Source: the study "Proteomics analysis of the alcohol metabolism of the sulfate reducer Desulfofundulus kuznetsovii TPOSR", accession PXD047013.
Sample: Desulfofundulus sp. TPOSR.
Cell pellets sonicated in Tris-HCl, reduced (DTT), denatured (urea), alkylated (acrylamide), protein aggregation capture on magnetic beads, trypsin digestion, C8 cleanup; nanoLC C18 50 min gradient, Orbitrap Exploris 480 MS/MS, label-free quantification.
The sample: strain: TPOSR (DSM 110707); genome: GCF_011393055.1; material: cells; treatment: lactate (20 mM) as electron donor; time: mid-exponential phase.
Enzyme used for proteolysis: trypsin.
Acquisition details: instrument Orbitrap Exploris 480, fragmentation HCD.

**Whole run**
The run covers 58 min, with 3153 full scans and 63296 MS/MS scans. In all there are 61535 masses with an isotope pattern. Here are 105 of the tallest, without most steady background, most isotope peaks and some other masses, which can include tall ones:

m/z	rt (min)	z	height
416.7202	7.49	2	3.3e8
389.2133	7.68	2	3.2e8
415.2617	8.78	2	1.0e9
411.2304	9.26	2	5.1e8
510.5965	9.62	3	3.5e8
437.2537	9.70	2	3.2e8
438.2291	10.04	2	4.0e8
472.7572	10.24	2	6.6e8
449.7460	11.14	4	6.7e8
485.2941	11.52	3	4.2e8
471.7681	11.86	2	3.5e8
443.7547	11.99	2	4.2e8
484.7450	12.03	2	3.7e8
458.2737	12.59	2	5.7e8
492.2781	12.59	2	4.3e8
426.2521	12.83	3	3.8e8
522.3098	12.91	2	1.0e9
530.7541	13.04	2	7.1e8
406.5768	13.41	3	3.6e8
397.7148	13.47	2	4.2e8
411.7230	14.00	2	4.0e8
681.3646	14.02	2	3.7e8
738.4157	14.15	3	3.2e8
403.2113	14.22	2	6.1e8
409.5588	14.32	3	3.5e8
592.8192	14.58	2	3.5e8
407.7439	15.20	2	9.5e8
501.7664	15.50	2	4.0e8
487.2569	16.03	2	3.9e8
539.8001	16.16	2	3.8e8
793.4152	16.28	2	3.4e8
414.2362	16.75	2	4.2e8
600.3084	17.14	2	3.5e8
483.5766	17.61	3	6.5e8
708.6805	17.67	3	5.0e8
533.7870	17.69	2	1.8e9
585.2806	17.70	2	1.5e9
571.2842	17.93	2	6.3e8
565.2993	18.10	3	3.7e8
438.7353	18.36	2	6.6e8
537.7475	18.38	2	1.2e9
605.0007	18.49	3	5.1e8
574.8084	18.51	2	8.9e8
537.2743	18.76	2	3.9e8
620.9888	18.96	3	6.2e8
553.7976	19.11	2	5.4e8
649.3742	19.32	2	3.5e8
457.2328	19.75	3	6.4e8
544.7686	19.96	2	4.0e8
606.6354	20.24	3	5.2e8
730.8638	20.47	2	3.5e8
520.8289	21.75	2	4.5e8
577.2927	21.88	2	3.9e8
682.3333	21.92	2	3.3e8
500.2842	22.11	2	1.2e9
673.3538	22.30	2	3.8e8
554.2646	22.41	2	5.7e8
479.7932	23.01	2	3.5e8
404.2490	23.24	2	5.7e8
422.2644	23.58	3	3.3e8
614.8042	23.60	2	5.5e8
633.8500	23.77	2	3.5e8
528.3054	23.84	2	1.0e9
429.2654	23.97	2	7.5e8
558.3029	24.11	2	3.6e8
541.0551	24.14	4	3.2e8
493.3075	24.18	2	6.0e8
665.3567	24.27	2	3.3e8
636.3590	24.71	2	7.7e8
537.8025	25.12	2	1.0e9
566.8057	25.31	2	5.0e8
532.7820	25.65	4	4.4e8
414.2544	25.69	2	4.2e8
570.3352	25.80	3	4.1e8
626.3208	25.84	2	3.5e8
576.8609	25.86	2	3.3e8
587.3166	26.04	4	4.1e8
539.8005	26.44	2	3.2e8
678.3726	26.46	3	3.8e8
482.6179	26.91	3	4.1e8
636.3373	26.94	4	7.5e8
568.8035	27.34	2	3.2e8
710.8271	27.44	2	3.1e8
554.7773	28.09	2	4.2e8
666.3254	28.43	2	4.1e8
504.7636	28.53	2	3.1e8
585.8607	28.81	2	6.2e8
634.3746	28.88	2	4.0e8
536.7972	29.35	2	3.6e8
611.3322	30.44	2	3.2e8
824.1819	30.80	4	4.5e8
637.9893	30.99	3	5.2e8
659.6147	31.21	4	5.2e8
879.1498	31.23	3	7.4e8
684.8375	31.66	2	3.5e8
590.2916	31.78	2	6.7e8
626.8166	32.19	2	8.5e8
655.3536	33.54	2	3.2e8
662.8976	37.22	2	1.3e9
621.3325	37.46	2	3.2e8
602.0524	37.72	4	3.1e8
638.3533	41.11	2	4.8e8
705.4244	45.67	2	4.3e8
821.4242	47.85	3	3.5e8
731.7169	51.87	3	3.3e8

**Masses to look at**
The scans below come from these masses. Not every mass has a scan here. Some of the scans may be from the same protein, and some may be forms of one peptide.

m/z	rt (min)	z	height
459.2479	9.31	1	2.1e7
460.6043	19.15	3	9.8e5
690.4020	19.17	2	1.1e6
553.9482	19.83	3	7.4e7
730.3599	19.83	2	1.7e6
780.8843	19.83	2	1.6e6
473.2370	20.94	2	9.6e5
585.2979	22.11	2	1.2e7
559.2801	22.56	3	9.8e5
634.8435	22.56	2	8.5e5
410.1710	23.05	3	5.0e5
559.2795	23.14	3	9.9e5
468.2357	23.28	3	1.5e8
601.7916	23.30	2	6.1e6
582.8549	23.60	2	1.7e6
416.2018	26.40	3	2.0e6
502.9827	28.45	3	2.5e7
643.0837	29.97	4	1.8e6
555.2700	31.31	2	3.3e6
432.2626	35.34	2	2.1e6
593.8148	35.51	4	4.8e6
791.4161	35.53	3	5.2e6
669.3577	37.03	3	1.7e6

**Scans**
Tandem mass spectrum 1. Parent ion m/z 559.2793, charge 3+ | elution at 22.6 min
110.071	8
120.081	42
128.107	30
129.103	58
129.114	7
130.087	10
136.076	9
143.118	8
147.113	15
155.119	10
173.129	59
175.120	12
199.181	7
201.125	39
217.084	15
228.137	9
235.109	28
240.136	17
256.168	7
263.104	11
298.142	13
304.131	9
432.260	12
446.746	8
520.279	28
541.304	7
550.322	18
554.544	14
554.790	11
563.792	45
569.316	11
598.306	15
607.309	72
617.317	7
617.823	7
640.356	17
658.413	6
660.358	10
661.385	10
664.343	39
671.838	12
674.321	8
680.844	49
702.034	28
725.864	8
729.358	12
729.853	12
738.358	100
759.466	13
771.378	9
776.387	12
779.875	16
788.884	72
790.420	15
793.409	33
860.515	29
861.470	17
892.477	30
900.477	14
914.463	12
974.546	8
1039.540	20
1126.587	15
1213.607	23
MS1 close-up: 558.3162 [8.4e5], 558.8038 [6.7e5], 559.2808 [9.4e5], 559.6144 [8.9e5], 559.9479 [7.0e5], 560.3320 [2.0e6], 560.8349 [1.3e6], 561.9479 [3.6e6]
Fragment annotation: 110.071 is imm(H), 120.081 is imm(F), 129.103 is y1-H2O, 129.114 is imm(R), 130.087 is y1-NH3, 147.113 is y1, 173.129 is a2, 201.125 is b2, 217.084 is internal TD, 235.109 is internal FS, 263.104 is internal DF, 298.142 is b3-H2O, 432.260 is y3, 446.746 is y7(2+), 520.279 is y8(2+), 554.790 is y9-H2O(2+), 563.792 is y9(2+), 569.316 is y4, 598.306 is y10-H2O(2+), 607.309 is y10(2+), 640.356 is y5, 671.838 is y11-H2O(2+), 680.844 is y11(2+), 729.358 is y12-H2O(2+), 729.853 is y12-NH3(2+), 738.358 is y12(2+), 776.387 is y6-NH3, 779.875 is y13-H2O(2+), 788.884 is y13(2+), 793.409 is y6, 892.477 is y7, 1039.540 is y8, 1126.587 is y9, 1213.607 is y10
Top candidate: VTDFSSFVH[Oxidation]AHREK
Estimated confidence: probable
Source protein: Iron-sulfur cluster-binding protein (SAMN02745219_00336, A0A1M6B7J8, Desulfofundulus thermosubterraneus)

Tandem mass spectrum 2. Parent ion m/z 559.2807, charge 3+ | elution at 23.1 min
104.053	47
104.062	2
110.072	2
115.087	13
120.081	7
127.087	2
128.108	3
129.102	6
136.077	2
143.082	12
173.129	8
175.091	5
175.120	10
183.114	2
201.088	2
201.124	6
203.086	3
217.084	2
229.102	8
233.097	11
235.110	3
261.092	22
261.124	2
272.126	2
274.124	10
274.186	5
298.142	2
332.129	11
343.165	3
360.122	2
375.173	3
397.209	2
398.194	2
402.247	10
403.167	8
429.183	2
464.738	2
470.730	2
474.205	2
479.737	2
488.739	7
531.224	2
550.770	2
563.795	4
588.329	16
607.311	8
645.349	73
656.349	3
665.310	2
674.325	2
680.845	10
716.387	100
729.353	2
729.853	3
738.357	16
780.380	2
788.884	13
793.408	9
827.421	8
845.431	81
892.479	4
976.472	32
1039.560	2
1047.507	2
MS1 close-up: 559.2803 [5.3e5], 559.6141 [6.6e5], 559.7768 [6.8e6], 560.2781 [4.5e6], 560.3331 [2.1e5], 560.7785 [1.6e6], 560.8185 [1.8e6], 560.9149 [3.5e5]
Same precursor as scan 1. A modification may sit on another residue here, which would move the fragments between the two sites. Shared peaks include that scan's b2, y6, y7, y9(2+), y10(2+), y11(2+), y12(2+) and y13(2+).
Fragment annotation: 110.072 is imm(H), 120.081 is imm(F), 129.102 is y1-H2O, 173.129 is a2, 183.114 is b2-H2O, 201.124 is b2, 298.142 is b3-H2O, 397.209 is y6(2+), 563.795 is y9(2+), 607.311 is y10(2+), 656.349 is y5, 680.845 is y11(2+), 729.353 is y12-H2O(2+), 729.853 is y12-NH3(2+), 738.357 is y12(2+), 788.884 is y13(2+), 793.408 is y6, 892.479 is y7
Top candidate: VTDFSSFVHAH[Oxidation]REK
Estimated confidence: favoured
Source protein: Iron-sulfur cluster-binding protein (SAMN02745219_00336, A0A1M6B7J8, Desulfofundulus thermosubterraneus), if the peptide is right

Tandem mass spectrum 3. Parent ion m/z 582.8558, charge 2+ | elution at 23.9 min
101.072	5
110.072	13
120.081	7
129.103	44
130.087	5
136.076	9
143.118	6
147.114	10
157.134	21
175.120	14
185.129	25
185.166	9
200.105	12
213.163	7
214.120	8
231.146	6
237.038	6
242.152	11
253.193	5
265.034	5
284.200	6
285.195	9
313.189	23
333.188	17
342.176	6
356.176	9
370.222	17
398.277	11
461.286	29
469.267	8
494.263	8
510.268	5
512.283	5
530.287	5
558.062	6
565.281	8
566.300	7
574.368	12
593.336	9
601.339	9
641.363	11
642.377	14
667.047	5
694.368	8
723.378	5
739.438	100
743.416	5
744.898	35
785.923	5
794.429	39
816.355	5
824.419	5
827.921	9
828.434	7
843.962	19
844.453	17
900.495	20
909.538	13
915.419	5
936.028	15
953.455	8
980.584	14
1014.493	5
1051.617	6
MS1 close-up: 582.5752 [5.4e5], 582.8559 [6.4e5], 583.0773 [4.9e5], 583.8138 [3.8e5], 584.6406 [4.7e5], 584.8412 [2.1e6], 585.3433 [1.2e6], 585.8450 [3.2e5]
Fragment annotation: 129.103 is y1-H2O, 130.087 is y1-NH3, 147.114 is y1, 157.134 is a2, 185.129 is b2, 200.105 is internal AAG, 242.152 is internal AGL, 285.195 is a4, 313.189 is b4, 370.222 is y7(2+), 398.277 is y4-H2O, 494.263 is internal PPEAV, 642.377 is y6, 739.438 is y7, 909.538 is y9, 980.584 is y10, 1051.617 is y11
Top candidate: LAAGLPPEAVVK
Estimated confidence: secure
Source protein: Probable membrane transporter protein (GFC01_02085, A0A6N7IP34, Desulfofundulus thermobenzoicus)

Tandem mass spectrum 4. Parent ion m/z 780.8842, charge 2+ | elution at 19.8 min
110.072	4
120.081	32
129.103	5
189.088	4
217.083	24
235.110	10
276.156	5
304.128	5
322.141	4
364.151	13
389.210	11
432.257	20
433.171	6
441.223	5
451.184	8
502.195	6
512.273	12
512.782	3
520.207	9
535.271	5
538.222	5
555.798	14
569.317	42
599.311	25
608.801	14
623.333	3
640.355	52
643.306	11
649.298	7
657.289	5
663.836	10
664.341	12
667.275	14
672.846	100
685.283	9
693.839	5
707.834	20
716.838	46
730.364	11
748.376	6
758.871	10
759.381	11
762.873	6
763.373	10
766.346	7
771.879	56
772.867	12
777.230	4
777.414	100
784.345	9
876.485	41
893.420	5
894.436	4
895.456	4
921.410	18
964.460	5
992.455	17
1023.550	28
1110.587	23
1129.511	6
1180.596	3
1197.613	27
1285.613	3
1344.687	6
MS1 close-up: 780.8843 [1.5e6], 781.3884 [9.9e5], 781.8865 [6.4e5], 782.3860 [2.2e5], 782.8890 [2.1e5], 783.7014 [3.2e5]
Against scan 1, the neutral mass is about 115.06 Da lighter. Shared peaks include scan 1's y3, y4 and y5. Shifted by that mass, divided by the ion's charge: that scan's y7 to 777.414 (y6 here), y7(2+) to 389.210 (y6(2+) here).
Fragment annotation: 110.072 is imm(H), 120.081 is imm(F), 129.103 is y1-H2O, 189.088 is a2, 217.083 is b2, 235.110 is internal FS, 276.156 is y2, 304.128 is internal FSS-H2O, 322.141 is internal FSS, 364.151 is b3, 389.210 is y6(2+), 432.257 is y3, 433.171 is b4-H2O, 451.184 is b4, 512.273 is y8(2+), 520.207 is b5-H2O, 538.222 is b5, 555.798 is y9(2+), 569.317 is y4, 599.311 is y10(2+), 623.333 is y5-NH3, 640.355 is y5, 643.306 is b11(2+), 657.289 is a6, 663.836 is y11-H2O(2+), 664.341 is y11-NH3(2+), 667.275 is b6-H2O, 672.846 is y11(2+), 685.283 is b6, 707.834 is b12(2+), 730.364 is y12(2+), 766.346 is b7-H2O, 771.879 is precursor-H2O(2+), 777.414 is y6, 784.345 is b7, 876.485 is y7, 893.420 is a8, 921.410 is b8, 964.460 is a9, 992.455 is b9, 1023.550 is y8, 1110.587 is y9, 1129.511 is b10, 1180.596 is y10-NH3, 1197.613 is y10, 1285.613 is b11, 1344.687 is y11
Top candidate: TDFSSFVHAHREK
Estimated confidence: secure
Source protein: Iron-sulfur cluster-binding protein (SAMN02745219_00336, A0A1M6B7J8, Desulfofundulus thermosubterraneus)

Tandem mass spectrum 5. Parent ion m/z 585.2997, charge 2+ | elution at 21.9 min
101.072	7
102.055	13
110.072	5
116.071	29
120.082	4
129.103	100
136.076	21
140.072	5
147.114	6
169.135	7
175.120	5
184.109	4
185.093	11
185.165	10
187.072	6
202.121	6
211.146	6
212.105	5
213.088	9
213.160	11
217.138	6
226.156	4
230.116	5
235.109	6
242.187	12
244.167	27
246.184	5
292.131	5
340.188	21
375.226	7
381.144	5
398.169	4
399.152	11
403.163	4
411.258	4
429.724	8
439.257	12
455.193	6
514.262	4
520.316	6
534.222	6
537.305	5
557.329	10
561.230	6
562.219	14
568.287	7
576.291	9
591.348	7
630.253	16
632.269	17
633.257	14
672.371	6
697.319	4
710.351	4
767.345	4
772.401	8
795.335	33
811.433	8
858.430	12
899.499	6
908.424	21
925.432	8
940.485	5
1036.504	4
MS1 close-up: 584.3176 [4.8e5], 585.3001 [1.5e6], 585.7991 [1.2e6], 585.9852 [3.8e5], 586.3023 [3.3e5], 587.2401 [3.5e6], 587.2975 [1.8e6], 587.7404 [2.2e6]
Fragment annotation: 101.072 is a1, 102.055 is imm(E), 116.071 is y1, 136.076 is imm(Y), 187.072 is internal EG, 202.121 is a2, 212.105 is b2-H2O, 213.088 is b2-NH3, 226.156 is y2-H2O, 230.116 is b2, 235.109 is internal YA, 242.187 is internal IK, 244.167 is y2, 292.131 is internal GYA, 398.169 is b4-H2O, 399.152 is b4-NH3, 455.193 is internal GYAY, 520.316 is y4, 561.230 is b5-H2O, 562.219 is b5-NH3, 576.291 is precursor-H2O(2+), 591.348 is y5, 632.269 is b6-H2O, 633.257 is b6-NH3, 795.335 is b7-H2O, 811.433 is y7, 908.424 is b8-H2O, 940.485 is y8, 1036.504 is b9-H2O
Top candidate: QTEGYAYIKP
Estimated confidence: secure
Source protein: Uncharacterized protein (SAMN02745219_02731, A0A1M6JXW8, Desulfofundulus thermosubterraneus)

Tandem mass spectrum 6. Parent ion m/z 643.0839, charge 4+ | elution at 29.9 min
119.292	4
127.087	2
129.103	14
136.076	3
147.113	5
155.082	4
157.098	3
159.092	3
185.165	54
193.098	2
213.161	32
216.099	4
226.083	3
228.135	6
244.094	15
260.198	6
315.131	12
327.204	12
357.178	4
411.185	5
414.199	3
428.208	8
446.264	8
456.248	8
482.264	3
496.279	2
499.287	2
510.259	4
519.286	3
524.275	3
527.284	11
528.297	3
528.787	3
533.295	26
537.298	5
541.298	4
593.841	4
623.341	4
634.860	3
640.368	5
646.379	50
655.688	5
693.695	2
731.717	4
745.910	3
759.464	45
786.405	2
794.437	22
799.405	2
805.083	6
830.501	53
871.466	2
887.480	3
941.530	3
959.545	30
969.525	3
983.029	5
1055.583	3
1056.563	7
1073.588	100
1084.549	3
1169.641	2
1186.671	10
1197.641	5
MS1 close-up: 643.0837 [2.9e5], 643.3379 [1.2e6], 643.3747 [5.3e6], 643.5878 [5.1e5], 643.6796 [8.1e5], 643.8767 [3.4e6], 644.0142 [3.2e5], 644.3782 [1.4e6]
Fragment annotation: 129.103 is a2, 136.076 is imm(Y), 147.113 is y1, 157.098 is b2, 519.286 is y10-H2O(2+), 528.297 is y10(2+), 623.341 is y17(3+), 655.688 is y18(3+), 693.695 is y19(3+), 731.717 is y20(3+), 805.083 is y22(3+), 871.466 is y8, 983.029 is y18(2+), 1055.583 is y10
Top candidate: GVGYNNPEADRLVELAAAEREPAK
Estimated confidence: probable
Source protein: Peptide/nickel transport system substrate-binding protein (SAMN02745219_00745, A0A1M6CT31, Desulfofundulus thermosubterraneus)
Another precursor seems to contribute: VLNEAILSGELK, 2+, precursor 643.37. Ions: 213.161 is b2, 260.198 is y2, 327.204 is b3, 446.264 is y4, 456.248 is b4, 527.284 is b5, 533.295 is y5, 640.368 is b6, 646.379 is y6, 759.464 is y7, 830.501 is y8, 959.545 is y9, 1073.588 is y10, 1186.671 is y11

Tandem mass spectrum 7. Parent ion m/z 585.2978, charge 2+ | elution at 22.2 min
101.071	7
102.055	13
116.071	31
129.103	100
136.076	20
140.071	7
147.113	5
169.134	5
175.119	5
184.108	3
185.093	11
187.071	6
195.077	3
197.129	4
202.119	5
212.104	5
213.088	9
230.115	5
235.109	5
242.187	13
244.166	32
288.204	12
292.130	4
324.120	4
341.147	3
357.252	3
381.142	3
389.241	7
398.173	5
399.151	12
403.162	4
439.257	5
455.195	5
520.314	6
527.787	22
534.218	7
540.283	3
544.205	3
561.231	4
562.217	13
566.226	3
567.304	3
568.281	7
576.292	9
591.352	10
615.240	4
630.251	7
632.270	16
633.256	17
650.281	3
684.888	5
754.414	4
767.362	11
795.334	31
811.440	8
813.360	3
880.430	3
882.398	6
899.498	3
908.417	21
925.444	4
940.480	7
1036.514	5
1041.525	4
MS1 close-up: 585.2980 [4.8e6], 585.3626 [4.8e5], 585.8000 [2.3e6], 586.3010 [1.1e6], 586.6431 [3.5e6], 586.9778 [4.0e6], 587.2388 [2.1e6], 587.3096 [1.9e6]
The same precursor as scan 5 and at about the same time. Shared peaks include scan 5's b2, y1, y2, y4, y5, y7 and y8.
Fragment annotation: 101.071 is a1, 102.055 is imm(E), 116.071 is y1, 136.076 is imm(Y), 187.071 is internal EG, 202.119 is a2, 212.104 is b2-H2O, 213.088 is b2-NH3, 230.115 is b2, 235.109 is internal YA, 242.187 is internal IK, 244.166 is y2, 292.130 is internal GYA, 341.147 is b3-H2O, 357.252 is y3, 398.173 is internal YAY, 399.151 is b4-NH3, 455.195 is internal GYAY, 520.314 is y4, 561.231 is b5-H2O, 562.217 is b5-NH3, 576.292 is precursor-H2O(2+), 591.352 is y5, 632.270 is b6-H2O, 633.256 is b6-NH3, 650.281 is b6, 754.414 is y6, 795.334 is b7-H2O, 811.440 is y7, 908.417 is b8-H2O, 940.480 is y8, 1036.514 is b9-H2O, 1041.525 is y9
Top candidate: QTEGYAYIKP
Estimated confidence: secure
Source protein: Uncharacterized protein (SAMN02745219_02731, A0A1M6JXW8, Desulfofundulus thermosubterraneus)

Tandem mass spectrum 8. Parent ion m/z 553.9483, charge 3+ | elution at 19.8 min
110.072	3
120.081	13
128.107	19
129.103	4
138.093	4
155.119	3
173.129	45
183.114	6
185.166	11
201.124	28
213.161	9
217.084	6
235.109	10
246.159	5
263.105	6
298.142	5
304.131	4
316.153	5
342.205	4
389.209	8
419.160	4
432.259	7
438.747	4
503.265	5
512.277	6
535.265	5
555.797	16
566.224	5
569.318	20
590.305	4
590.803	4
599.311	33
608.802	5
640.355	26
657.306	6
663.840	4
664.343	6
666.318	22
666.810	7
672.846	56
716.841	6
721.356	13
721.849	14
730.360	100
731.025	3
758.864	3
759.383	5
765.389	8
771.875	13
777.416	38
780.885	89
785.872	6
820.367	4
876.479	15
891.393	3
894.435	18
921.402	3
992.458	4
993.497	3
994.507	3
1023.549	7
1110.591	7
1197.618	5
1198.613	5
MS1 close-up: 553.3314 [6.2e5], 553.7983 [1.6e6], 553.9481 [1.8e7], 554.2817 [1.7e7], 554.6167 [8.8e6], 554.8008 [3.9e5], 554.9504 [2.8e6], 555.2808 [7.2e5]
Against scan 1, this peptide measures about 15.99 Da lighter. Recurring here: scan 1's b2, y3, y4 and y5. Shifted by that mass, divided by the ion's charge: that scan's y6 to 777.416, y7 to 876.479, y7(2+) to 438.747, y8 to 1023.549, y8(2+) to 512.277.
Fragment annotation: 110.072 is imm(H), 120.081 is imm(F), 129.103 is y1-H2O, 173.129 is a2, 183.114 is b2-H2O, 201.124 is b2, 217.084 is internal TD, 235.109 is internal FS, 263.105 is internal DF, 298.142 is b3-H2O, 316.153 is b3, 389.209 is y6(2+), 432.259 is y3, 438.747 is y7(2+), 512.277 is y8(2+), 555.797 is y9(2+), 569.318 is y4, 590.305 is y10-H2O(2+), 590.803 is y10-NH3(2+), 599.311 is y10(2+), 640.355 is y5, 663.840 is y11-H2O(2+), 672.846 is y11(2+), 721.356 is y12-H2O(2+), 721.849 is y12-NH3(2+), 730.360 is y12(2+), 771.875 is y13-H2O(2+), 777.416 is y6, 780.885 is y13(2+), 876.479 is y7, 1023.549 is y8, 1110.591 is y9, 1197.618 is y10, 1198.613 is y10 iso1
Top candidate: VTDFSSFVHAHREK
Estimated confidence: secure
Source protein: Iron-sulfur cluster-binding protein (SAMN02745219_00336, A0A1M6B7J8, Desulfofundulus thermosubterraneus)

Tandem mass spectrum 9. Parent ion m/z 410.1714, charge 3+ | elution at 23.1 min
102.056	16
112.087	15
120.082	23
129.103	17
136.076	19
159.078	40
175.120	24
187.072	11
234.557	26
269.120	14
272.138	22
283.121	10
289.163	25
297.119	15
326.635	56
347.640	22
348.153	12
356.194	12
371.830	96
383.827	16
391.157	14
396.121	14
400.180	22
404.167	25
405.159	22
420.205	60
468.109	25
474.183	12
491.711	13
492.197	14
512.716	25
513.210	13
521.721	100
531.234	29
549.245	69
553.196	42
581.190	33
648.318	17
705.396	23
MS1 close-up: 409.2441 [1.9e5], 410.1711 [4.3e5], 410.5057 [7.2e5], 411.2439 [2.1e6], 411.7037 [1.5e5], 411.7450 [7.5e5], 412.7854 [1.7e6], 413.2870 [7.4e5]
Fragment annotation: 102.056 is imm(E), 112.087 is imm(R-NH3), 159.078 is a2, 175.120 is y1, 187.072 is b2, 272.138 is y2-NH3, 289.163 is y2, 297.119 is b4-H2O, 371.830 is y10(3+), 404.167 is precursor-H2O(3+), 420.205 is y3, 468.109 is b5, 512.716 is y9-H2O(2+), 513.210 is y9-NH3(2+), 521.721 is y9(2+), 531.234 is y4-H2O, 549.245 is y4, 553.196 is a6, 581.190 is b6, 648.318 is y5
Top candidate: DAGADLVEMNR with a calcium ion in place of two protons (+37.947 Da) (unlocalised)
Estimated confidence: probable
Source protein: Iron-sulfur cluster-binding protein (SAMN02745219_00336, A0A1M6B7J8, Desulfofundulus thermosubterraneus)

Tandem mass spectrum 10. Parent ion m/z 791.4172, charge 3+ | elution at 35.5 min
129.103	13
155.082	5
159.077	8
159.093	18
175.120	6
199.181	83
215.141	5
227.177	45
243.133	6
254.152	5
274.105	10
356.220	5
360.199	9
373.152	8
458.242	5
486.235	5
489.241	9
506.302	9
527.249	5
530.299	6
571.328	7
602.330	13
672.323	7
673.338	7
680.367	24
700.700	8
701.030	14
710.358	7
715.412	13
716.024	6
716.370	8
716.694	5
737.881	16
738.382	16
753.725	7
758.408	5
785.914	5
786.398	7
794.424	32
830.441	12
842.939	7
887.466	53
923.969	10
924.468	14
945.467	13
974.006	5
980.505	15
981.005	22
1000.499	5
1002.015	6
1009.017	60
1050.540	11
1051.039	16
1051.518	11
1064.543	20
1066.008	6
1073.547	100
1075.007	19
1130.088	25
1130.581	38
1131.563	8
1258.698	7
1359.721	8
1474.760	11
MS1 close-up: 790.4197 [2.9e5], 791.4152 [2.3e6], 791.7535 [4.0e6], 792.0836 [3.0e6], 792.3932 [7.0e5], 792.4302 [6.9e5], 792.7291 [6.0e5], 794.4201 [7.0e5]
Fragment annotation: 159.077 is internal TG, 159.093 is imm(W), 175.120 is y1, 199.181 is a2, 215.141 is internal LE-CO, 227.177 is b2, 243.133 is internal LE, 274.105 is internal DTG, 356.220 is b3, 360.199 is y3, 373.152 is internal EGW, 486.235 is internal LEGW, 489.241 is y4, 602.330 is y5, 680.367 is y12(2+), 715.412 is y6, 716.024 is y18(3+), 737.881 is y13(2+), 738.382 is y13(2+) iso1, 753.725 is y19(3+), 785.914 is y14-NH3(2+), 794.424 is y14(2+), 830.441 is y7, 887.466 is y15(2+), 945.467 is y8, 980.505 is y16(2+), 981.005 is y16(2+) iso1, 1000.499 is y17-NH3(2+), 1009.017 is y17(2+), 1064.543 is y18-H2O(2+), 1130.088 is y19(2+), 1130.581 is y19(2+) iso1, 1359.721 is y12, 1474.760 is y13
Top candidate: ILEGWWLDTGKKDDILEANR
Estimated confidence: secure
Source protein: Glucose-1-phosphate thymidylyltransferase (SAMN02745219_01293, A0A1M6EVI1, Desulfofundulus thermosubterraneus)

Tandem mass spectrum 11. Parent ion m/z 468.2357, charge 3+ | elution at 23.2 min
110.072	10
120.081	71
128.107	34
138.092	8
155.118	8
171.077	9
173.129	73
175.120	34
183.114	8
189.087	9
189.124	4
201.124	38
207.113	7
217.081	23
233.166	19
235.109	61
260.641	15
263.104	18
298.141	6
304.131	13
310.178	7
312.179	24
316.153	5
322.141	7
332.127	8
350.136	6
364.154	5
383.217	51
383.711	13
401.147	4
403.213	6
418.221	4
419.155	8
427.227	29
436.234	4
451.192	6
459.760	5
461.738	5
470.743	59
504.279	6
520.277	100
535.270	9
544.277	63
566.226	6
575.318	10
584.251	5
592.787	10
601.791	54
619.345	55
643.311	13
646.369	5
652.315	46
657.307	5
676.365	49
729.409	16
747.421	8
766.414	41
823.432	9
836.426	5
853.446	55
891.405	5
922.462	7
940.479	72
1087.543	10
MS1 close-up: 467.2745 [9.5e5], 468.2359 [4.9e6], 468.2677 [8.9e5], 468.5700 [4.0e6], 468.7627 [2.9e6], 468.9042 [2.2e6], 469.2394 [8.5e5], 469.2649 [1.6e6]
Relative to scan 8, the neutral mass is about 257.14 Da lighter. Recurring here: that scan's b2 and b3. Shifted by that mass, divided by the ion's charge: scan 8's y3 to 175.120 (y1 here), y4 to 312.179 (y2 here), y5 to 383.217 (y3 here), y6 to 520.277 (y4 here), y6(2+) to 260.641 (y4(2+) here).
Fragment annotation: 110.072 is imm(H), 120.081 is imm(F), 173.129 is a2, 175.120 is y1, 183.114 is b2-H2O, 189.087 is internal TD-CO, 201.124 is b2, 207.113 is internal FS-CO, 217.081 is internal TD, 235.109 is internal FS, 260.641 is y4(2+), 263.104 is internal DF, 298.141 is b3-H2O, 304.131 is internal FSS-H2O, 310.178 is y5(2+), 312.179 is y2, 316.153 is b3, 322.141 is internal FSS, 332.127 is internal DFS-H2O, 350.136 is internal DFS, 364.154 is internal TDF, 383.217 is y3, 383.711 is y6(2+), 418.221 is y7-H2O(2+), 427.227 is y7(2+), 461.738 is y8-H2O(2+), 470.743 is y8(2+), 520.277 is y4, 535.270 is y9-H2O(2+), 544.277 is y9(2+), 592.787 is y10-H2O(2+), 601.791 is y10(2+), 619.345 is y5, 643.311 is y11-H2O(2+), 652.315 is y11(2+), 766.414 is y6, 836.426 is y7-NH3, 853.446 is y7, 922.462 is y8-H2O, 940.479 is y8, 1087.543 is y9
Top candidate: VTDFSSFVHAHR
Estimated confidence: secure
Source protein: Iron-sulfur cluster-binding protein (SAMN02745219_00336, A0A1M6B7J8, Desulfofundulus thermosubterraneus)
Another precursor seems to contribute: LFTAESIR, 2+, precursor 468.76. Ions: 504.279 is y4, 575.318 is y5, 676.365 is y6, 823.432 is y7

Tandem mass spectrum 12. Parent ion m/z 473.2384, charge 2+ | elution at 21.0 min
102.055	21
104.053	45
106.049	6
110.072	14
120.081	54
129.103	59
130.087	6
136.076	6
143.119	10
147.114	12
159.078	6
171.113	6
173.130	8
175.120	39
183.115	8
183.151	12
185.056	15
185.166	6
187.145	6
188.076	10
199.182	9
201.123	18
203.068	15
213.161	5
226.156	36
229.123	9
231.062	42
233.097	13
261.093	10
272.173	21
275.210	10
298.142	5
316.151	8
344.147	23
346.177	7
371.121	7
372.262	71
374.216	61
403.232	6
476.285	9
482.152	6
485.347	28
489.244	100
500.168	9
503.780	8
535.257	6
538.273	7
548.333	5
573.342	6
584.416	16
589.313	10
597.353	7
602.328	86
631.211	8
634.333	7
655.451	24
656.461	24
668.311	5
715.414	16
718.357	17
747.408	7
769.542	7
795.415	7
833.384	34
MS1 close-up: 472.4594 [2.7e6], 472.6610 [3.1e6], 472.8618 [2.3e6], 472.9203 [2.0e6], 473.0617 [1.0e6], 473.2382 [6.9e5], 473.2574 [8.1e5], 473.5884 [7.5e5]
Compared with scan 10, this peptide measures about 1426.77 Da lighter. Recurring here: scan 10's y1, y4, y5 and y6.
Fragment annotation: 102.055 is imm(E), 175.120 is y1, 203.068 is a2, 231.062 is b2, 316.151 is a3, 344.147 is b3, 489.244 is y4, 602.328 is y5, 715.414 is y6
Top candidate: DDILEANR
Estimated confidence: uncertain
Source protein: Glucose-1-phosphate thymidylyltransferase (SAMN02745219_01293, A0A1M6EVI1, Desulfofundulus thermosubterraneus), if the peptide is right

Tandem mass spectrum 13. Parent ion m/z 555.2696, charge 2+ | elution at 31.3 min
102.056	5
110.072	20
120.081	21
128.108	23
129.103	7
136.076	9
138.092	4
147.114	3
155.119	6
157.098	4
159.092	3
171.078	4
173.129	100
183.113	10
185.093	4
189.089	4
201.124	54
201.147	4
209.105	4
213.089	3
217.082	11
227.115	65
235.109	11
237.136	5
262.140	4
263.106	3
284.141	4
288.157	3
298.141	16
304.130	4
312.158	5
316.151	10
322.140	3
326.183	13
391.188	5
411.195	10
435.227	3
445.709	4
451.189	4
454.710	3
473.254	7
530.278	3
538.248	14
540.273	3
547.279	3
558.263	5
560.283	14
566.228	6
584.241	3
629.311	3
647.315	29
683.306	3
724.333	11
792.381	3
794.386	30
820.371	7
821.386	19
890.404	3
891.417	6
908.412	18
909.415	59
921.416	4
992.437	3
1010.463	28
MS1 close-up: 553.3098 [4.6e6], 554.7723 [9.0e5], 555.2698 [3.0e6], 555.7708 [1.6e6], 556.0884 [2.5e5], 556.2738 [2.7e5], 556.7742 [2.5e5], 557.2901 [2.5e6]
Compared with scan 11, this peptide measures about 293.16 Da lighter. The peaks in common include that scan's b2 and b3. Shifted by that mass: that scan's y4 to 227.115 (y2 here), y5 to 326.183 (y3 here), y6 to 473.254 (y4 here), y7 to 560.283 (y5 here), y8 to 647.315 (y6 here).
Fragment annotation: 110.072 is imm(H), 120.081 is imm(F), 173.129 is a2, 183.113 is b2-H2O, 189.089 is internal TD-CO, 201.124 is b2, 209.105 is y2-H2O, 217.082 is internal TD, 227.115 is y2, 235.109 is internal FS, 237.136 is internal VH, 263.106 is internal DF, 288.157 is a3, 298.141 is b3-H2O, 304.130 is internal FSS-H2O, 316.151 is b3, 322.140 is internal FSS, 326.183 is y3, 473.254 is y4, 560.283 is y5, 629.311 is y6-H2O, 647.315 is y6, 794.386 is y7, 909.415 is y8, 1010.463 is y9
Top candidate: VTDFSSFVHA
Estimated confidence: secure
Source protein: Iron-sulfur cluster-binding protein (SAMN02745219_00336, A0A1M6B7J8, Desulfofundulus thermosubterraneus)

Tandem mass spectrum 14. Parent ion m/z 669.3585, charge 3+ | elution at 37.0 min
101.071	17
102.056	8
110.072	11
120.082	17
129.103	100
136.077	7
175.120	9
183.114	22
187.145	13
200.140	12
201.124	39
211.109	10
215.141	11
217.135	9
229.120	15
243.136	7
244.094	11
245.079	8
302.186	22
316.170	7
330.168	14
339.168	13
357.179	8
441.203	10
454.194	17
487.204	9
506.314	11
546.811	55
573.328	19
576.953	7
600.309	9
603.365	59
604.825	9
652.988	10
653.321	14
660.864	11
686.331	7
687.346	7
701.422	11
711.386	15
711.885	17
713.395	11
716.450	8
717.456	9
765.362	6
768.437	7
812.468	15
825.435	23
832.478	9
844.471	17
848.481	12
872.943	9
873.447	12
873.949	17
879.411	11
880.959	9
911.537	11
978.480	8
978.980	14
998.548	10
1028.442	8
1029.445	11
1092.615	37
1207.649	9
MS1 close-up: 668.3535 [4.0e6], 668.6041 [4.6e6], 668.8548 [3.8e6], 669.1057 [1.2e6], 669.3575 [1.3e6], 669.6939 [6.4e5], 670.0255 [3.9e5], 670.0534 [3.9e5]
Fragment annotation: 101.071 is imm(Q), 102.056 is a1, 120.082 is imm(F), 129.103 is y1-H2O, 201.124 is a2, 211.109 is b2-H2O, 229.120 is b2, 330.168 is internal DLT, 339.168 is b3-H2O, 357.179 is b3, 454.194 is b4-H2O, 546.811 is y9(2+), 573.328 is y5, 660.864 is y11(2+), 686.331 is b6, 701.422 is y6, 711.386 is y12(2+), 711.885 is y12(2+) iso1, 825.435 is y14(2+), 848.481 is y7, 880.959 is y15-NH3(2+), 1092.615 is y9, 1207.649 is y10
Top candidate: EVQDLTLDPFFKPSLEK
Estimated confidence: secure
Source protein: Peptide/nickel transport system substrate-binding protein (SAMN02745219_00745, A0A1M6CT31, Desulfofundulus thermosubterraneus)

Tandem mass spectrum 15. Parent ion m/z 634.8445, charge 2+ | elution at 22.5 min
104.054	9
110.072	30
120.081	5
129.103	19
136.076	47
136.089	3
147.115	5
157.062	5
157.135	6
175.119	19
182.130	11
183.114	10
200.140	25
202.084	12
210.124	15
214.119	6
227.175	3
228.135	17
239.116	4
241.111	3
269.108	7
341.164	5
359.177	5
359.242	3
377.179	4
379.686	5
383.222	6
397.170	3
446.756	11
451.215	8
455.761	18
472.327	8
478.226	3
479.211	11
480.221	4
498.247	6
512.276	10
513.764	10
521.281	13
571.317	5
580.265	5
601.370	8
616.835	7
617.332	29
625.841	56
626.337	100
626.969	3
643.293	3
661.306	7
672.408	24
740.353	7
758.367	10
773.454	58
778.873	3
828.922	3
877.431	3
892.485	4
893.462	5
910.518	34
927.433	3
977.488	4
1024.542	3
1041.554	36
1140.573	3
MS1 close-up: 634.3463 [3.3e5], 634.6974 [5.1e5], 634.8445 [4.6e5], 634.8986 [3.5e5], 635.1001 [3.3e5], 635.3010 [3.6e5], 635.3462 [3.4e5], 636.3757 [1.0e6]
Fragment annotation: 104.054 is imm(M), 110.072 is imm(H), 175.119 is y1, 200.140 is a2, 210.124 is b2-H2O, 227.175 is internal IL, 228.135 is b2, 239.116 is internal HT, 241.111 is internal MH-CO, 269.108 is internal MH, 341.164 is b3-H2O, 359.177 is b3, 359.242 is y3, 446.756 is y8-H2O(2+), 455.761 is y8(2+), 472.327 is y4, 478.226 is b4-H2O, 479.211 is b4-NH3, 512.276 is b9(2+), 521.281 is y9(2+), 601.370 is y5, 625.841 is precursor-H2O(2+), 626.337 is precursor-NH3(2+), 672.408 is y6, 773.454 is y7, 910.518 is y8, 1041.554 is y9
Top candidate: QVMHTAEILAR
Estimated confidence: secure
Source protein: Iron-sulfur cluster-binding protein (SAMN02745219_00336, A0A1M6B7J8, Desulfofundulus thermosubterraneus)

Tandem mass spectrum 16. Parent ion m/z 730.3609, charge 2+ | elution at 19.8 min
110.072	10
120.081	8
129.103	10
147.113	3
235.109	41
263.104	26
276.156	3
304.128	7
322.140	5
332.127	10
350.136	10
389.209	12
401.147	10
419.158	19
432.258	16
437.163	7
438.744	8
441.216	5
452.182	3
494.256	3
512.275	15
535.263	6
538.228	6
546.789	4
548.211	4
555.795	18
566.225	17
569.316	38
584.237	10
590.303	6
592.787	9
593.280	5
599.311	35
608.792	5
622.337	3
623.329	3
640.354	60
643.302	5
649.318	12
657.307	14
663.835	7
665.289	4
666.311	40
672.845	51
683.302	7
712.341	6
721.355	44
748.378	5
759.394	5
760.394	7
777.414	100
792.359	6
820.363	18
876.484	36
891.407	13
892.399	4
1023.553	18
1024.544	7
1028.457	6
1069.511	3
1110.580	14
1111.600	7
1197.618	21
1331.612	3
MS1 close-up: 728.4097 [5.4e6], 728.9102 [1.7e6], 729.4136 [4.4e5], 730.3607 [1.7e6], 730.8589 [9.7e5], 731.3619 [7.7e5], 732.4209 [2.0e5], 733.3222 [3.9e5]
Against scan 4, this peptide measures about 101.05 Da lighter. The two peak together, so the shorter may have broken off the longer in the ion source. The peaks in common include scan 4's y7, y8, y8(2+), y9, y9(2+), y10, y10(2+) and y11(2+). Shifted by that mass: that scan's b3 to 263.104 (b2 here), b4 to 350.136 (b3 here), b6 to 584.237 (b5 here), b7 to 683.302 (b6 here), b8 to 820.363 (b7 here).
Fragment annotation: 110.072 is imm(H), 120.081 is imm(F), 129.103 is y1-H2O, 147.113 is y1, 235.109 is a2, 263.104 is b2, 276.156 is y2, 322.140 is a3, 332.127 is b3-H2O, 350.136 is b3, 389.209 is y6(2+), 419.158 is b4-H2O, 432.258 is y3, 437.163 is b4, 438.744 is y7(2+), 512.275 is y8(2+), 546.789 is y9-H2O(2+), 555.795 is y9(2+), 566.225 is b5-H2O, 569.316 is y4, 584.237 is b5, 590.303 is y10-H2O(2+), 592.787 is b10(2+), 599.311 is y10(2+), 623.329 is y5-NH3, 640.354 is y5, 657.307 is b11(2+), 663.835 is y11-H2O(2+), 665.289 is b6-H2O, 672.845 is y11(2+), 683.302 is b6, 721.355 is precursor-H2O(2+), 760.394 is y6-NH3, 777.414 is y6, 820.363 is b7, 876.484 is y7, 891.407 is b8, 1023.553 is y8, 1028.457 is b9, 1110.580 is y9, 1197.618 is y10
Top candidate: DFSSFVHAHREK
Estimated confidence: secure
Source protein: Iron-sulfur cluster-binding protein (SAMN02745219_00336, A0A1M6B7J8, Desulfofundulus thermosubterraneus)

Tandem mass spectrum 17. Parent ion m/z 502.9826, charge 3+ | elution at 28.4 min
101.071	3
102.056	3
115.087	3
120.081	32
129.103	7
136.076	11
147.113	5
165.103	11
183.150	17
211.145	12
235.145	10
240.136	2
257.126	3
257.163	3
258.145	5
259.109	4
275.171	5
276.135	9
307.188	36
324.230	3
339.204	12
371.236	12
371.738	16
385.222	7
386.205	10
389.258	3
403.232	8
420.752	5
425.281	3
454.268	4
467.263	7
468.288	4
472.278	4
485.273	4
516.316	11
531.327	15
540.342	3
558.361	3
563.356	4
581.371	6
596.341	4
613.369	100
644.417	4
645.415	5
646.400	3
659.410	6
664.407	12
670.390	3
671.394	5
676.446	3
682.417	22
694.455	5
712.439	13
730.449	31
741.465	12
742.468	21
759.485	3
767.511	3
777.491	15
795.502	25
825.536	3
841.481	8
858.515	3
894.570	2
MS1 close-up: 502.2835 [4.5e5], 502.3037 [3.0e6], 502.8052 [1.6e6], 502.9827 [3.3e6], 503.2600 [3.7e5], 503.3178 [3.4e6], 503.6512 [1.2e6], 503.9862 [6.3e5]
Fragment annotation: 101.071 is imm(Q), 102.056 is a1, 129.103 is y1-H2O, 147.113 is y1, 183.150 is internal PL-CO, 211.145 is internal PL, 240.136 is b2-H2O, 257.126 is internal QQ, 257.163 is y2-H2O, 258.145 is b2, 275.171 is y2, 307.188 is y5(2+), 324.230 is internal PLL, 339.204 is internal PLQ, 385.222 is y3-H2O, 386.205 is y3-NH3, 403.232 is y3, 425.281 is internal LTPL, 454.268 is b4-H2O, 467.263 is internal PLQQ, 472.278 is b4, 516.316 is y4, 596.341 is y5-NH3, 613.369 is y5, 664.407 is b6-H2O, 682.417 is b6, 712.439 is y6, 767.511 is a7, 777.491 is b7-H2O, 795.502 is b7, 894.570 is b8
Top candidate: EKLTPLLVPLQQK
Estimated confidence: secure
Source protein: Iron-sulfur cluster-binding protein (SAMN02745219_00336, A0A1M6B7J8, Desulfofundulus thermosubterraneus)

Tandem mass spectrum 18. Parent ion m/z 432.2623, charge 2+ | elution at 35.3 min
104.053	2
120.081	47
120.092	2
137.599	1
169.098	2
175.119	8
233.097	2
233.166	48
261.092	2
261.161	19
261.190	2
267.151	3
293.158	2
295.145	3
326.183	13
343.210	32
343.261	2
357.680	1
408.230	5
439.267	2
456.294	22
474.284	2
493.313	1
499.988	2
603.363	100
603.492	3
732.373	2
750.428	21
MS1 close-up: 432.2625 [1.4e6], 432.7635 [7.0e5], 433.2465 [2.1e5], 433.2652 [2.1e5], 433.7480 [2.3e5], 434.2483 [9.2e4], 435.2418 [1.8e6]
Fragment annotation: 120.081 is imm(F), 169.098 is internal PA, 175.119 is y1, 233.166 is a2, 261.161 is b2, 267.151 is internal FF-CO, 295.145 is internal FF, 326.183 is y3-NH3, 343.210 is y3, 408.230 is b3, 439.267 is y4-NH3, 456.294 is y4, 603.363 is y5, 750.428 is y6
Top candidate: LFFLPAR
Estimated confidence: secure
Source protein: Ribonuclease BN, tRNA processing enzyme (SAMN02745219_02468, A0A1M6J057, Desulfofundulus thermosubterraneus)

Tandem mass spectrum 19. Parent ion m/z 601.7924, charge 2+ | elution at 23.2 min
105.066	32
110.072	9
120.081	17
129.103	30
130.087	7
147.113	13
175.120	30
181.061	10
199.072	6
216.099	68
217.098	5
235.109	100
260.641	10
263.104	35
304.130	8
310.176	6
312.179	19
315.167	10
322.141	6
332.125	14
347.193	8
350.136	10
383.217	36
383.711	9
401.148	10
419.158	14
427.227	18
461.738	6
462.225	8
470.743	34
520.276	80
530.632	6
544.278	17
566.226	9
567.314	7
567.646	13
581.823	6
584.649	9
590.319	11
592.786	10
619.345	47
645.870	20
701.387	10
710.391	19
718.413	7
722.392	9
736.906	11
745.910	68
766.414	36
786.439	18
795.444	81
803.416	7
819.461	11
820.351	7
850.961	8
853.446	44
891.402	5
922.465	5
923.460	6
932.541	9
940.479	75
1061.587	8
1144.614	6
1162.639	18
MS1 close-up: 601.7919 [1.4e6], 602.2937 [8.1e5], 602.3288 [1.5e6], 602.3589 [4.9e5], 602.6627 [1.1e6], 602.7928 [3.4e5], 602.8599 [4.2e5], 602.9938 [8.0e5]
Compared with scan 11, the neutral mass is about 200.12 Da lighter. The two peak together, so the shorter may have broken off the longer in the ion source. The peaks in common include that scan's y5(2+), y6, y6(2+), y7, y7(2+), y8, y8(2+) and y9(2+).
Fragment annotation: 110.072 is imm(H), 120.081 is imm(F), 175.120 is y1, 235.109 is a2, 263.104 is b2, 310.176 is y5(2+), 312.179 is y2, 322.141 is a3, 332.125 is b3-H2O, 350.136 is b3, 383.217 is y3, 383.711 is y6(2+), 419.158 is b4-H2O, 427.227 is y7(2+), 461.738 is y8-H2O(2+), 462.225 is y8-NH3(2+), 470.743 is y8(2+), 520.276 is y4, 544.278 is y9(2+), 566.226 is b5-H2O, 592.786 is precursor-H2O(2+), 619.345 is y5, 766.414 is y6, 853.446 is y7, 891.402 is b8, 922.465 is y8-H2O, 923.460 is y8-NH3, 940.479 is y8
Top candidate: DFSSFVHAHR
Estimated confidence: secure
Source protein: Iron-sulfur cluster-binding protein (SAMN02745219_00336, A0A1M6B7J8, Desulfofundulus thermosubterraneus)

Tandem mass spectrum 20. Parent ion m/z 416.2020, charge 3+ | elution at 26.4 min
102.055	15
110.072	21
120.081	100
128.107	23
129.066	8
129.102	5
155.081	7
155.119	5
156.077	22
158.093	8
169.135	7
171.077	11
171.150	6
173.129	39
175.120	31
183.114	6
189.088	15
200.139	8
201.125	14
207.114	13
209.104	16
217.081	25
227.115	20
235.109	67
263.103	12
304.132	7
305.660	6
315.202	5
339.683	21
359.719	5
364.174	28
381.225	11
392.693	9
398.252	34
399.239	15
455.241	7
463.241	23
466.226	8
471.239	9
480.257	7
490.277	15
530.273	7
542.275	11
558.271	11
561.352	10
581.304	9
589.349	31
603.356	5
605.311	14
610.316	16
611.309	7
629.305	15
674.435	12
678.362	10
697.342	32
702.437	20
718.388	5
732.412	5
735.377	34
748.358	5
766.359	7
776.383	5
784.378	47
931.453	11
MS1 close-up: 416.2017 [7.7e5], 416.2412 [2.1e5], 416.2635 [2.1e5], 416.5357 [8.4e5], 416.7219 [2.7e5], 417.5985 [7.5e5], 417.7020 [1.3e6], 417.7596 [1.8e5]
Relative to scan 13, this peptide measures about 137.06 Da heavier. The peaks in common include that scan's b2. Shifted by that mass: that scan's y2 to 364.174 (y3 here), y3 to 463.241 (y4 here), y4 to 610.316 (y5 here), y5 to 697.342 (y6 here), y6 to 784.378 (y7 here).
Fragment annotation: 110.072 is imm(H), 120.081 is imm(F), 156.077 is y1, 173.129 is a2, 183.114 is b2-H2O, 201.125 is b2, 209.104 is y2-H2O, 227.115 is y2, 305.660 is y5(2+), 364.174 is y3, 392.693 is y7(2+), 455.241 is internal FVHA, 463.241 is y4, 466.226 is y8(2+), 471.239 is internal SFVH, 610.316 is y5, 697.342 is y6, 766.359 is y7-H2O, 784.378 is y7, 931.453 is y8
Top candidate: VTDFSSFVHAH
Estimated confidence: secure
Source protein: Iron-sulfur cluster-binding protein (SAMN02745219_00336, A0A1M6B7J8, Desulfofundulus thermosubterraneus)

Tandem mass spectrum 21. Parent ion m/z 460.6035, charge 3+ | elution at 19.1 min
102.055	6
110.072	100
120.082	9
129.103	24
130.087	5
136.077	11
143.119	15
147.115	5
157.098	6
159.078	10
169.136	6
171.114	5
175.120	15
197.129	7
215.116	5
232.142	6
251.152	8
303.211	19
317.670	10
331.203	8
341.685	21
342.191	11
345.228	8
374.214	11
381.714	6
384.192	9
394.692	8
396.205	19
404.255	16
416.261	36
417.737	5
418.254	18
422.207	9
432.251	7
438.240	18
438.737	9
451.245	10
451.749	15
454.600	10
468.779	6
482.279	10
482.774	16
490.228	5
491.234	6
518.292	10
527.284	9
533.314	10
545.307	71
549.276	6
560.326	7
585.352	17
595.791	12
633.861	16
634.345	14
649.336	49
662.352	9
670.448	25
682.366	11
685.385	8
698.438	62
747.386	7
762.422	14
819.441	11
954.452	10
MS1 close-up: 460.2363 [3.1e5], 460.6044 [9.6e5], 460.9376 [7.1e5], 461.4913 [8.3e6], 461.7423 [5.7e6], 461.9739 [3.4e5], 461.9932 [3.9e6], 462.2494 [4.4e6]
Fragment annotation: 102.055 is imm(E), 110.072 is imm(H), 120.082 is imm(F), 143.119 is internal IG-CO, 171.114 is internal IG, 175.120 is y1, 215.116 is y2-NH3, 232.142 is y2, 251.152 is internal IH, 341.685 is y6(2+), 345.228 is y3, 416.261 is y4, 418.254 is b7(2+), 454.600 is precursor-H2O(3+), 482.279 is y9(2+), 482.774 is b8(2+), 518.292 is b9(2+), 545.307 is y5, 560.326 is y10(2+), 585.352 is b5, 633.861 is y11(2+), 670.448 is a6, 682.366 is y6, 698.438 is b6
Top candidate: LFRPAIHEAIGR
Estimated confidence: secure
Source protein: Glucose-1-phosphate thymidylyltransferase (SAMN02745219_01293, A0A1M6EVI1, Desulfofundulus thermosubterraneus)

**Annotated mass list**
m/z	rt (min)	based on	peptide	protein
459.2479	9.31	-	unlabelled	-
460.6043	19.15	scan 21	LFRPAIHEAIGR	Glucose-1-phosphate thymidylyltransferase (A0A1M6EVI1)
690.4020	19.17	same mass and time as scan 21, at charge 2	LFRPAIHEAIGR	Glucose-1-phosphate thymidylyltransferase (A0A1M6EVI1)
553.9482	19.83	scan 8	VTDFSSFVHAHREK	Iron-sulfur cluster-binding protein (A0A1M6B7J8)
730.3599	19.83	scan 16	DFSSFVHAHREK	Iron-sulfur cluster-binding protein (A0A1M6B7J8)
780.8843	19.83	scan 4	TDFSSFVHAHREK	Iron-sulfur cluster-binding protein (A0A1M6B7J8)
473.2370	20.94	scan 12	DDILEANR (uncertain)	Glucose-1-phosphate thymidylyltransferase (A0A1M6EVI1), if the peptide is right
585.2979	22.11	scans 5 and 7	QTEGYAYIKP	Uncharacterized protein (A0A1M6JXW8)
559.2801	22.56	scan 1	VTDFSSFVH[Oxidation]AHREK	Iron-sulfur cluster-binding protein (A0A1M6B7J8)
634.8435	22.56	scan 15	QVMHTAEILAR	Iron-sulfur cluster-binding protein (A0A1M6B7J8)
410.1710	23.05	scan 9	DAGADLVEMNR with a calcium ion in place of two protons (+37.947 Da) (unlocalised)	Iron-sulfur cluster-binding protein (A0A1M6B7J8)
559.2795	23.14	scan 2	VTDFSSFVHAH[Oxidation]REK (uncertain)	Iron-sulfur cluster-binding protein (A0A1M6B7J8), if the peptide is right
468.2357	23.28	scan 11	VTDFSSFVHAHR	Iron-sulfur cluster-binding protein (A0A1M6B7J8)
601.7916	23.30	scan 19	DFSSFVHAHR	Iron-sulfur cluster-binding protein (A0A1M6B7J8)
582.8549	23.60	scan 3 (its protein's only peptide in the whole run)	LAAGLPPEAVVK	Probable membrane transporter protein (A0A6N7IP34) (rests on one peptide)
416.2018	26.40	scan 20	VTDFSSFVHAH	Iron-sulfur cluster-binding protein (A0A1M6B7J8)
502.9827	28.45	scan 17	EKLTPLLVPLQQK	Iron-sulfur cluster-binding protein (A0A1M6B7J8)
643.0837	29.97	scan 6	GVGYNNPEADRLVELAAAEREPAK	Peptide/nickel transport system substrate-binding protein (A0A1M6CT31)
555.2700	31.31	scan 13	VTDFSSFVHA	Iron-sulfur cluster-binding protein (A0A1M6B7J8)
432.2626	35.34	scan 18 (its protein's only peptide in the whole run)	LFFLPAR	Ribonuclease BN, tRNA processing enzyme (A0A1M6J057) (rests on one peptide)
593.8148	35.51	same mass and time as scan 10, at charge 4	ILEGWWLDTGKKDDILEANR	Glucose-1-phosphate thymidylyltransferase (A0A1M6EVI1)
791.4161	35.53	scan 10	ILEGWWLDTGKKDDILEANR	Glucose-1-phosphate thymidylyltransferase (A0A1M6EVI1)
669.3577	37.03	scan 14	EVQDLTLDPFFKPSLEK	Peptide/nickel transport system substrate-binding protein (A0A1M6CT31)

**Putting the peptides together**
- Scans 1, 4, 8, 9, 11, 13, 15, 16, 17, 19 and 20: 10 peptides of Iron-sulfur cluster-binding protein (SAMN02745219_00336, A0A1M6B7J8, Desulfofundulus thermosubterraneus). These scans cover residues 580-604, 629-639 and 700-710 of its 718 residues. Scan 2 may belong here too.
- Scans 6 and 14: 2 peptides of Peptide/nickel transport system substrate-binding protein (SAMN02745219_00745, A0A1M6CT31, Desulfofundulus thermosubterraneus). These scans cover residues 24-47 and 80-96 of its 100 residues.
- Scans 10 and 21: 2 peptides of Glucose-1-phosphate thymidylyltransferase (SAMN02745219_01293, A0A1M6EVI1, Desulfofundulus thermosubterraneus). These scans cover residues 174-185 and 214-233 of its 355 residues. Scan 12 may belong here too.